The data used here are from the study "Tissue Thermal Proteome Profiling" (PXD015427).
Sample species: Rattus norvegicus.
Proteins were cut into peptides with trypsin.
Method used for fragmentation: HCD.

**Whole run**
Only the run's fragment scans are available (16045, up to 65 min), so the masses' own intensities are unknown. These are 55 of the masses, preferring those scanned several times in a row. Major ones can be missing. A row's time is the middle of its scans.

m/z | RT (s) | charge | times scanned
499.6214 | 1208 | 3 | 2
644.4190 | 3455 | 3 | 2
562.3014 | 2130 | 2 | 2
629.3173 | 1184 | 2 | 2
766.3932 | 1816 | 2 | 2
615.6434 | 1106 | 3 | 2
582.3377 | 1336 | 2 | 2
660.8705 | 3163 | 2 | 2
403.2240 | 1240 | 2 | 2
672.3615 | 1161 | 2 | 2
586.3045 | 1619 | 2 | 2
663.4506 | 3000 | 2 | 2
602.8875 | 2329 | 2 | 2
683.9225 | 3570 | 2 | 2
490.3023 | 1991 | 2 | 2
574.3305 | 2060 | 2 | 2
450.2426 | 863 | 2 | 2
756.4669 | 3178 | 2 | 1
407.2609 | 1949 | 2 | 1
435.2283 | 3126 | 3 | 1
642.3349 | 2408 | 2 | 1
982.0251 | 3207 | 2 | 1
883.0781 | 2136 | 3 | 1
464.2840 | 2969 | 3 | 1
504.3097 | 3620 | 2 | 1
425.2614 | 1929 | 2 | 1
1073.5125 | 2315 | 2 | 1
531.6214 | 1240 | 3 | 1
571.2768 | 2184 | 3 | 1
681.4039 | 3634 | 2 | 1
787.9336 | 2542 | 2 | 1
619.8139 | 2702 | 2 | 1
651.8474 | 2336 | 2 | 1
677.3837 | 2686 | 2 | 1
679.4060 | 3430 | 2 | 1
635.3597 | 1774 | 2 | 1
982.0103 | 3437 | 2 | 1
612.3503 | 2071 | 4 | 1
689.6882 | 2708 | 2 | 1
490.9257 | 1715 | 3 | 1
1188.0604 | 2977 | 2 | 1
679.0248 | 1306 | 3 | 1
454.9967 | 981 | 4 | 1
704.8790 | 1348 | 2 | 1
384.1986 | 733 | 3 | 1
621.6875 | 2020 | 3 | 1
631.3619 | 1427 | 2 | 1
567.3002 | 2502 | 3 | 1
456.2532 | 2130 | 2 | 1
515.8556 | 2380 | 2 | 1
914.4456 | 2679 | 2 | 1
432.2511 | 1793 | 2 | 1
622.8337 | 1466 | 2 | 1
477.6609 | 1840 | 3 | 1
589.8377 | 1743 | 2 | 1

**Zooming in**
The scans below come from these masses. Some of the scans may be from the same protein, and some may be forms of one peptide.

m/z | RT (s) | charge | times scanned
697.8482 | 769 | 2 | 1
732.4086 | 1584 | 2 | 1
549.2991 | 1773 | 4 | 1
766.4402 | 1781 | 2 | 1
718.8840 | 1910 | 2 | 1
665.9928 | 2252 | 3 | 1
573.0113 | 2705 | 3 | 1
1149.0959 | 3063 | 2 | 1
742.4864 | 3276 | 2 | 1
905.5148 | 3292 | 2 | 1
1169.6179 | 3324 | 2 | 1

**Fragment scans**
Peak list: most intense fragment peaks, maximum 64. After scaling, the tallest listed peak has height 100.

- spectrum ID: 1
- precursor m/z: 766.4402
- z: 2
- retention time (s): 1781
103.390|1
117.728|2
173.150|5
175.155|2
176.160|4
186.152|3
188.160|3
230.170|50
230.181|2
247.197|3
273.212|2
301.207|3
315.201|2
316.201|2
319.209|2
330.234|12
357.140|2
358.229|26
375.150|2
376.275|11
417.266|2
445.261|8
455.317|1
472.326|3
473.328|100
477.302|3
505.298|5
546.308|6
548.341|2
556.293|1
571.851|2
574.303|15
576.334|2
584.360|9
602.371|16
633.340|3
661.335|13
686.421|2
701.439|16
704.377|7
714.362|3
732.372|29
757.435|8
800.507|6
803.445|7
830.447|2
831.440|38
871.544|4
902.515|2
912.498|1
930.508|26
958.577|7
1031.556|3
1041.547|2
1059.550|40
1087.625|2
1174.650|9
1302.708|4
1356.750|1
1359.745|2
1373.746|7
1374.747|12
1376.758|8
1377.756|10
Top candidate: [+229.1629]-QSESAVVEPK[+229.1629] (firm, 99%)
Source protein: Nipped-B protein (Nipbl, A0A0G2K0J4)
Peaks accounted for: 473.328 is y2 | 230.170 is intact tag | 1059.550 is b8 | 831.440 is b6 | 732.372 is b5 | 930.508 is b7 | 358.229 is b1 | 602.371 is y3 | 701.439 is y4 | 574.303 is b3 | 661.335 is b4 | 330.234 is a1 | 376.275 is y1 | 1174.650 is y9 | 584.360 is y3-H2O | 757.435 is prec-H2O++ | 445.261 is b2 | 958.577 is y7 | 704.377 is a5 | 803.445 is a6 | 800.507 is y5 | 546.308 is a3 | 871.544 is y6 | 1031.556 is a8 | 714.362 is b5-H2O | 633.340 is a4 | 417.266 is a2 | 902.515 is a7 | 1087.625 is y8 | 375.150 is int SESA | 1041.547 is b8-H2O | 556.293 is b3-H2O | 455.317 is y2-H2O | 912.498 is b7-H2O

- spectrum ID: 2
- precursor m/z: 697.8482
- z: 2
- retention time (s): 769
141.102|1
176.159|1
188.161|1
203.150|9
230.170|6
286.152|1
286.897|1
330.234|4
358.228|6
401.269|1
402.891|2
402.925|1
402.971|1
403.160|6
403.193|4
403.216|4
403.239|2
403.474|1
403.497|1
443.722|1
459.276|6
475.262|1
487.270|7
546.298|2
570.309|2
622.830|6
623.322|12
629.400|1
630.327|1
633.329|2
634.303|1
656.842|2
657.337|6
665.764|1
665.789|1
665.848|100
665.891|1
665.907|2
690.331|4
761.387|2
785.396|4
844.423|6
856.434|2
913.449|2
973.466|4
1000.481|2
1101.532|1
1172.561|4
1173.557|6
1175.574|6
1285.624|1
Top candidate: [+229.1629]-QEM[+15.9949]QSAGSQR[+28.0313] (fair, 75%); alternatively another sequence or form (speculative, 25%)
Source protein: Heterogeneous nuclear ribonucleoprotein A3 (Hnrnpa3, Q6URK4), if the peptide is right
Peaks accounted for: 665.848 is prec-CH4SO++ | 203.150 is y1 | 487.270 is b2 | 358.228 is b1 | 459.276 is a2 | 230.170 is intact tag | 844.423 is y8-CH4SO | 330.234 is a1 | 973.466 is y9-CH4SO | 785.396 is b5-CH4SO | 913.449 is b7-CH4SO | 633.329 is y6 | 856.434 is b6-CH4SO | 570.309 is b3-CH4SO | 761.387 is y7 | 1000.481 is b8-CH4SO | 546.298 is y5 | 475.262 is y4 | 634.303 is b3

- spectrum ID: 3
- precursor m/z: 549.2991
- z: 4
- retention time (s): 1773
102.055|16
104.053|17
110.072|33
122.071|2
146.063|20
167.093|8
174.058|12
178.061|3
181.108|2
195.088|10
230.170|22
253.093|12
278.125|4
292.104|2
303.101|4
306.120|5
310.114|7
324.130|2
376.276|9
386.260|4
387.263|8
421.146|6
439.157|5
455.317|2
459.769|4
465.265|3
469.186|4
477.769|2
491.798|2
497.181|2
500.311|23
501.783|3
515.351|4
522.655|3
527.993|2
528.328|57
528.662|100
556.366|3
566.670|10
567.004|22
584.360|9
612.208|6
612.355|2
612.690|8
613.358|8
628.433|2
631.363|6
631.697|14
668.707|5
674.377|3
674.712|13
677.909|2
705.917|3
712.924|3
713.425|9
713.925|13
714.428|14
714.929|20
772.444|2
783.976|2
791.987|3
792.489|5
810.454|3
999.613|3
Top candidate: [+42.0106]-MEGHDPK[+229.1629]EPEQLRK[+229.1629] (firm, 99%)
Source protein: a variant or close relative of Heterogeneous nuclear ribonucleoprotein A3 (Hnrnpa3, Q6URK4)
Peaks accounted for: 528.662 is y9+++ iso1 | 528.328 is y9+++ | 110.072 is H immonium | 500.311 is y6++ | 230.170 is intact tag | 146.063 is a1 | 104.053 is M immonium | 102.055 is E immonium | 174.058 is b1 | 566.670 is y10+++ | 584.360 is int PK[+229.1629]E | 376.276 is y1 | 387.263 is y4++ | 310.114 is int GHD | 612.208 is b5 | 631.363 is y12+++ | 792.489 is y9++ iso1 | 306.120 is int EGH-H2O | 439.157 is int EGHD | 469.186 is a4 | 515.351 is y2-NH3 | 303.101 is b2 | 791.987 is y9++ | 999.613 is y6 | 674.377 is y13+++ | 810.454 is int PK[+229.1629]EPE | 612.355 is y11+++ | 628.433 is y3-NH3 | 497.181 is b4 | 324.130 is int EGH | 491.798 is y6-NH3++

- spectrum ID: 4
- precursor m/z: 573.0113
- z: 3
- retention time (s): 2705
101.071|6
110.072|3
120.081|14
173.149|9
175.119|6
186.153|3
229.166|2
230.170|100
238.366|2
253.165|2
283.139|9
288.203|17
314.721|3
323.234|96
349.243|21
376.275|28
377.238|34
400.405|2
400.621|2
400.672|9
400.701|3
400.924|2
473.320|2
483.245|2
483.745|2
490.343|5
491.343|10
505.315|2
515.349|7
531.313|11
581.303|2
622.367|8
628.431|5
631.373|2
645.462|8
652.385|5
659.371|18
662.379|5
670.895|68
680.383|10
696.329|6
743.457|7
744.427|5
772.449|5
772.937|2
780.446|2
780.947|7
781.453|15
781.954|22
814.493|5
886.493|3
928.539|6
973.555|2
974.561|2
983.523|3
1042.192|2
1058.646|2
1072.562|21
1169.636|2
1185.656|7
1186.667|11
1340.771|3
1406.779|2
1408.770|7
Top candidate: [+229.1629]-FPGQLNADLRK[+229.1629] (firm, 99%)
Source protein: Tubulin beta-4B chain (Tubb4b, Q6P9T8) (or a close relative)
Peaks accounted for: 230.170 is intact tag | 323.234 is y3++ | 670.895 is y10++ | 377.238 is b1 | 376.275 is y1 | 349.243 is a1 | 1072.562 is b8 | 659.371 is b4 | 120.081 is F immonium | 531.313 is b3 | 283.139 is int PGQ | 645.462 is y3 | 622.367 is y9++ | 1185.656 is b9 | 515.349 is y2-NH3 | 743.457 is y4-NH3 | 928.539 is y6-NH3 | 101.071 is Q immonium | 662.379 is b10-H2O++ | 772.449 is b5 | 628.431 is y3-NH3 | 814.493 is y5-NH3 | 886.493 is b6 | 314.721 is y3-NH3++ | 1340.771 is y10 | 581.303 is int PGQLNA | 631.373 is a4 | 1058.646 is y7

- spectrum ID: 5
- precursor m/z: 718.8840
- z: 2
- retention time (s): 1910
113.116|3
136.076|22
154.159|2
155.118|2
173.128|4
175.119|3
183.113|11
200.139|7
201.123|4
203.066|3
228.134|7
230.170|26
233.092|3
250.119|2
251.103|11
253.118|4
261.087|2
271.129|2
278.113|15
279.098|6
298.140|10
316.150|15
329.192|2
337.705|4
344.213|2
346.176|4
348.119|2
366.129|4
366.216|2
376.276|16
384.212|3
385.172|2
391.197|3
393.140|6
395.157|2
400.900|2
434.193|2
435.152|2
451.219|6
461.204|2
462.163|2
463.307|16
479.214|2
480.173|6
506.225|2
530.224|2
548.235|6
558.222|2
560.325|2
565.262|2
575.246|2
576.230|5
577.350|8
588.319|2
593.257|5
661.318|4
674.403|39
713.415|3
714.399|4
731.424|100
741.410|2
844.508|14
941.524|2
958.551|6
Top candidate: LSDYNIGPNSK[+229.1629] (firm, 99%)
Source protein: Ubiquitin-like protein 4A (Ubl4a, B2GV38)
Peaks accounted for: 731.424 is y5 | 674.403 is y4 | 230.170 is intact tag | 136.076 is Y immonium | 376.276 is y1 | 463.307 is y2 | 278.113 is int YN | 316.150 is b3 | 844.508 is y6 | 251.103 is int DY-CO | 183.113 is b2-H2O | 298.140 is b3-H2O | 577.350 is y3 | 200.139 is int NI-CO | 228.134 is int NI | 480.173 is int SDYN | 958.551 is y7 | 393.140 is int DYN | 279.098 is int DY | 451.219 is a4 | 593.257 is b5 | 576.230 is b5-NH3 | 714.399 is y5-NH3 | 173.128 is a2 | 366.129 is int SDY | 201.123 is b2 | 391.197 is int YNI | 713.415 is y5-H2O | 203.066 is int SD | 575.246 is b5-H2O | 560.325 is y3-NH3 | 479.214 is b4 | 461.204 is b4-H2O | 348.119 is int SDY-H2O | 565.262 is a5 | 366.216 is y5++ | 250.119 is int YN-CO | 506.225 is int DYNI | 941.524 is y7-NH3

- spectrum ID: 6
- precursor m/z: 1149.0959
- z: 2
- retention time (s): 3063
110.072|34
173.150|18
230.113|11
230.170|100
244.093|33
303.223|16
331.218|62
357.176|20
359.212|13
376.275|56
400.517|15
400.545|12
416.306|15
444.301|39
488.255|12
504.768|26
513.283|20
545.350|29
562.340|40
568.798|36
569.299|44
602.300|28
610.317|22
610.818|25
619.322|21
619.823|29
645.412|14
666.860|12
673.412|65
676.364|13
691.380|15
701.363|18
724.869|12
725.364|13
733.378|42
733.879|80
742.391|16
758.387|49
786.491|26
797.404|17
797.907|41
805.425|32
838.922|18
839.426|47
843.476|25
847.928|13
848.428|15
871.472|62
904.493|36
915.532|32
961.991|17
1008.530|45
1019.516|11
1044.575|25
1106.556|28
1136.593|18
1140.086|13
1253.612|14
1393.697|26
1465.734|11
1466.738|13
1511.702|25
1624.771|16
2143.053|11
Top candidate: [+229.1629]-TITQIEEFSDVNEGEK[+229.1629] (firm, 99%)
Source protein: SUZ12 polycomb repressive complex 2 subunit (Suz12, A0A8I6AIG5)
Peaks accounted for: 230.170 is intact tag | 673.412 is b4 | 331.218 is b1 | 376.275 is y1 | 562.340 is y3 | 444.301 is b2 | 904.493 is y6 | 915.532 is b6 | 805.425 is y5 | 545.350 is b3 | 1106.556 is y8 | 786.491 is b5 | 1393.697 is b10 | 1511.702 is y11 | 1044.575 is b7 | 303.223 is a1 | 691.380 is y4 | 416.306 is a2 | 1253.612 is y9 | 645.412 is a4 | 1140.086 is prec-H2O++ | 1019.516 is y7

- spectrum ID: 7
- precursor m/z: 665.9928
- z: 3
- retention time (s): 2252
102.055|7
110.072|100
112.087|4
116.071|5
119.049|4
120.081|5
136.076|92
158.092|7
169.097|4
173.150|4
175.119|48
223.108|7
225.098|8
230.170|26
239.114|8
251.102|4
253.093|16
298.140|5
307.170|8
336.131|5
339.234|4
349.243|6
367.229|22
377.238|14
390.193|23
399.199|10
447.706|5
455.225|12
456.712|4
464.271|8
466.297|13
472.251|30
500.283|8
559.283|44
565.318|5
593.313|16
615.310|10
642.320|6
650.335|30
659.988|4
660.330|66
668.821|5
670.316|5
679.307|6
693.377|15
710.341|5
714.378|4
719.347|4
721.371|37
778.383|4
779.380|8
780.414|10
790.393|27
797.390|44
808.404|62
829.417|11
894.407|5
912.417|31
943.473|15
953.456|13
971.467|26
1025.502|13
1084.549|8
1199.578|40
Top candidate: [+229.1629]-FSEGASYLDHTSPAER (firm, 99%)
Source protein: Coagulation factor V (F5, A0A0G2K3W2)
Peaks accounted for: 110.072 is H immonium | 136.076 is Y immonium | 660.330 is y6 | 808.404 is b6 | 175.119 is y1 | 559.283 is y5 | 797.390 is y7 | 1199.578 is b9 | 721.371 is b5 | 912.417 is y8 | 650.335 is b4 | 472.251 is y4 | 790.393 is b6-H2O | 230.170 is intact tag | 971.467 is b7 | 390.193 is y7-H2O++ | 253.093 is int DH | 593.313 is b3 | 693.377 is a5 | 943.473 is a7 | 377.238 is b1 | 953.456 is b7-H2O | 1025.502 is y9 | 455.225 is y4-NH3 | 780.414 is a6 | 399.199 is y7++ | 779.380 is y7-H2O | 1084.549 is b8 | 464.271 is b2 | 225.098 is int DH-CO | 239.114 is int HT | 223.108 is int SY-CO | 102.055 is E immonium | 158.092 is y1-NH3 | 642.320 is y6-H2O | 349.243 is a1 | 120.081 is F immonium | 668.821 is b10++ | 710.341 is b11-H2O++ | 298.140 is int PAE | 894.407 is y8-H2O | 565.318 is a3 | 447.706 is y8-H2O++ | 169.097 is int PA | 659.988 is prec-H2O+++ | 719.347 is b11++ | 456.712 is y8++ | 251.102 is int SY | 112.087 is R-NH3 immonium

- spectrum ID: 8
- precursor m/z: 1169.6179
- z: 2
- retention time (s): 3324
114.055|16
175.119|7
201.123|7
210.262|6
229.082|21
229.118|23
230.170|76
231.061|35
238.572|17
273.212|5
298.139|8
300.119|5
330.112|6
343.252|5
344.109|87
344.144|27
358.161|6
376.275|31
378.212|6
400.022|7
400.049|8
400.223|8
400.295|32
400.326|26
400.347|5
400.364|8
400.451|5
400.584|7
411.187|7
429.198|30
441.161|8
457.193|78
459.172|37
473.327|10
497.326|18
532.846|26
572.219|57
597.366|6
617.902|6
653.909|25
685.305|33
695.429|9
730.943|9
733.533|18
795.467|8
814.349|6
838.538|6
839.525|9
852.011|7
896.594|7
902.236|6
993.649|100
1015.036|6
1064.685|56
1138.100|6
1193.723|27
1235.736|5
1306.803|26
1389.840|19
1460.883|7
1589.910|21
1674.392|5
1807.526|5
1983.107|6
Top candidate: [+42.0106]-ADDIDIEAM[+15.9949]LEAPYK[+229.1629]K[+229.1629] (firm, 99%)
Source protein: RNA-binding protein 39 (Rbm39, Q5BJP4)
Peaks accounted for: 993.649 is y4 | 344.109 is b3 | 457.193 is b4 | 230.170 is intact tag | 572.219 is b5 | 1064.685 is y5 | 459.172 is int DDID | 231.061 is int DD | 685.305 is b6 | 376.275 is y1 | 429.198 is a4 | 344.144 is int DDI | 1193.723 is y6 | 1306.803 is y7 | 229.118 is int DI | 229.082 is b2 | 1389.840 is y8-CH4SO | 733.533 is y2 | 114.055 is b1 | 298.139 is int EAP | 896.594 is y3 | 1460.883 is y9-CH4SO | 201.123 is int DI-CO | 814.349 is b7 | 358.161 is int DIE

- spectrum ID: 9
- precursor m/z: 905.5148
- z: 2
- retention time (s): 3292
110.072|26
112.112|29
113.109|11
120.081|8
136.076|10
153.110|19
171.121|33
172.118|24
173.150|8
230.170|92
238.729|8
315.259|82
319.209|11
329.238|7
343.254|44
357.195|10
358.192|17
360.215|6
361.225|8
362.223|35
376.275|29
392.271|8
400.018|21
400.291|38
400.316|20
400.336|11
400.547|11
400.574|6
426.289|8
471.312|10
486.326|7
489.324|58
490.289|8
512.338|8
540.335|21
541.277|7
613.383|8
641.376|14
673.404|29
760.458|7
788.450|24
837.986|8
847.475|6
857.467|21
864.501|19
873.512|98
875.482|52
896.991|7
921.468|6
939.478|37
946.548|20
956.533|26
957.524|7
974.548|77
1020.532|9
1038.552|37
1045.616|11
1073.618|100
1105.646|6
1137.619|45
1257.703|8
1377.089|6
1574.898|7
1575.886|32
Top candidate: [+229.1629]-IM[+15.9949]NTFSVVPSP[+15.9949]K[+229.1629] (fair, 75%); alternatively another sequence or form (speculative, 25%)
Source protein: Tubulin beta-4B chain (Tubb4b, Q6P9T8) (or a close relative), if the peptide is right
Peaks accounted for: 1073.618 is b8-CH4SO | 873.512 is prec-CH4SO++ | 230.170 is intact tag | 315.259 is a1 | 974.548 is b7-CH4SO | 489.324 is y2 | 875.482 is b6-CH4SO | 1137.619 is b8 | 343.254 is b1 | 939.478 is b6 | 1038.552 is b7 | 673.404 is y4 | 376.275 is y1 | 788.450 is b5-CH4SO | 540.335 is b3-CH4SO | 471.312 is y2-H2O | 1020.532 is b7-H2O | 490.289 is b2 | 120.081 is F immonium | 426.289 is b2-CH4SO | 1257.703 is b10-CH4SO | 896.991 is prec-NH3++ | 1105.646 is y8 | 921.468 is b6-H2O

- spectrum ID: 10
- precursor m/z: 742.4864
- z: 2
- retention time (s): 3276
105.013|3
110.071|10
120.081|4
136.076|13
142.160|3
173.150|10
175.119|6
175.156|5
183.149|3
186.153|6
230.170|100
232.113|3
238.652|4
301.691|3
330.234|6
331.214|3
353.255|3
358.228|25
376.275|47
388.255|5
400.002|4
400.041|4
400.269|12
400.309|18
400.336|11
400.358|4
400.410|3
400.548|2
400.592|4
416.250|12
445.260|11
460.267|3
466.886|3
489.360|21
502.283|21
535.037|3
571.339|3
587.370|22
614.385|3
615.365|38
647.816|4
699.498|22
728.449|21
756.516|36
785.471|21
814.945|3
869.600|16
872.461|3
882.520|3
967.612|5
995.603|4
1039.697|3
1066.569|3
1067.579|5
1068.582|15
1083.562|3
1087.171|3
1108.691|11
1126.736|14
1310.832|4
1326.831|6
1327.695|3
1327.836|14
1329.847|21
Top candidate: [+229.1629]-QSGILGPIIK[+229.1629] (firm, 99%)
Source protein: Coagulation factor V (F5, A0A0G2K3W2)
Peaks accounted for: 230.170 is intact tag | 376.275 is y1 | 615.365 is b4 | 756.516 is y5 | 358.228 is b1 | 587.370 is a4 | 699.498 is y4 | 502.283 is b3 | 785.471 is b6 | 728.449 is b5 | 489.360 is y2 | 869.600 is y6 | 1126.736 is y9 | 445.260 is b2 | 1108.691 is b9 | 330.234 is a1 | 967.612 is a8 | 995.603 is b8 | 882.520 is b7 | 1039.697 is y8

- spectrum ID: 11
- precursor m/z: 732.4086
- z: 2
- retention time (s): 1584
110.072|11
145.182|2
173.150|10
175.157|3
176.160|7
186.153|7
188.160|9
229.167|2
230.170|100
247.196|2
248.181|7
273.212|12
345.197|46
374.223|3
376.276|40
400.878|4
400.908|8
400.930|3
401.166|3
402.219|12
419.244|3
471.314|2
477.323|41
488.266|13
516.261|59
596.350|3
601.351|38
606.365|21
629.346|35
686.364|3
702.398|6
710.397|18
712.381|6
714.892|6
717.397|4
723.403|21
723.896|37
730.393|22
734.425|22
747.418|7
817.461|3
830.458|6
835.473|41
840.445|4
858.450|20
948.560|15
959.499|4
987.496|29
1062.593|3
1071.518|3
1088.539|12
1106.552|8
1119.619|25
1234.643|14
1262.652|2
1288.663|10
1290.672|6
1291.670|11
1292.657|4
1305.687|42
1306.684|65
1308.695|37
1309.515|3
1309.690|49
Top candidate: [+229.1629]-DGNITQETK[+229.1629] (firm, 99%)
Source protein: Nipped-B protein (Nipbl, A0A0G2K0J4)
Peaks accounted for: 230.170 is intact tag | 516.261 is b3 | 345.197 is b1 | 477.323 is y2 | 835.473 is y5 | 376.276 is y1 | 601.351 is a4 | 723.896 is prec-NH3++ | 629.346 is b4 | 987.496 is b7 | 1119.619 is y8 | 730.393 is b5 | 734.425 is y4 | 606.365 is y3 | 723.403 is prec-H2O++ | 858.450 is b6 | 948.560 is y6 | 488.266 is a3 | 402.219 is b2 | 1088.539 is b8 | 712.381 is b5-H2O | 702.398 is a5 | 830.458 is a6 | 959.499 is a7 | 717.397 is y4-NH3 | 840.445 is b6-H2O | 374.223 is a2 | 1062.593 is y7 | 1071.518 is b8-NH3 | 817.461 is y5-H2O

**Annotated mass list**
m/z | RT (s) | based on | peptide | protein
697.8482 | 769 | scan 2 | [+229.1629]-QEM[+15.9949]QSAGSQR[+28.0313] (uncertain) | Hnrnpa3, if the peptide is right
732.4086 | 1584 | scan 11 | [+229.1629]-DGNITQETK[+229.1629] | Nipbl
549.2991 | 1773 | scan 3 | [+42.0106]-MEGHDPK[+229.1629]EPEQLRK[+229.1629] | a variant or close relative of Hnrnpa3
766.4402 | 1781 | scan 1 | [+229.1629]-QSESAVVEPK[+229.1629] | Nipbl
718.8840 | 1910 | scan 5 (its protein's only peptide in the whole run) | LSDYNIGPNSK[+229.1629] | Ubl4a (rests on one peptide)
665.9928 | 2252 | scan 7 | [+229.1629]-FSEGASYLDHTSPAER | Coagulation factor V (A0A0G2K3W2)
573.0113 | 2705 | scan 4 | [+229.1629]-FPGQLNADLRK[+229.1629] | Tubb4b (or a close relative)
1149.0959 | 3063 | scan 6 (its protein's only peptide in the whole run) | [+229.1629]-TITQIEEFSDVNEGEK[+229.1629] | Suz12 (rests on one peptide)
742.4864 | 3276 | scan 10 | [+229.1629]-QSGILGPIIK[+229.1629] | Coagulation factor V (A0A0G2K3W2)
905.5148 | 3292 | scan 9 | [+229.1629]-IM[+15.9949]NTFSVVPSP[+15.9949]K[+229.1629] (uncertain) | Tubb4b (or a close relative), if the peptide is right
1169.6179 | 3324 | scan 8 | [+42.0106]-ADDIDIEAM[+15.9949]LEAPYK[+229.1629]K[+229.1629] | Rbm39

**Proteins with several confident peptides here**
- Scans 1 and 11: 2 peptides of Nipped-B protein (Nipbl, A0A0G2K0J4). These scans cover residues 663-672 and 960-968 of its 2798 residues.
- Scans 7 and 10: 2 peptides of Coagulation factor V (F5, A0A0G2K3W2). These scans cover residues 193-208 and 486-495 of its 2259 residues.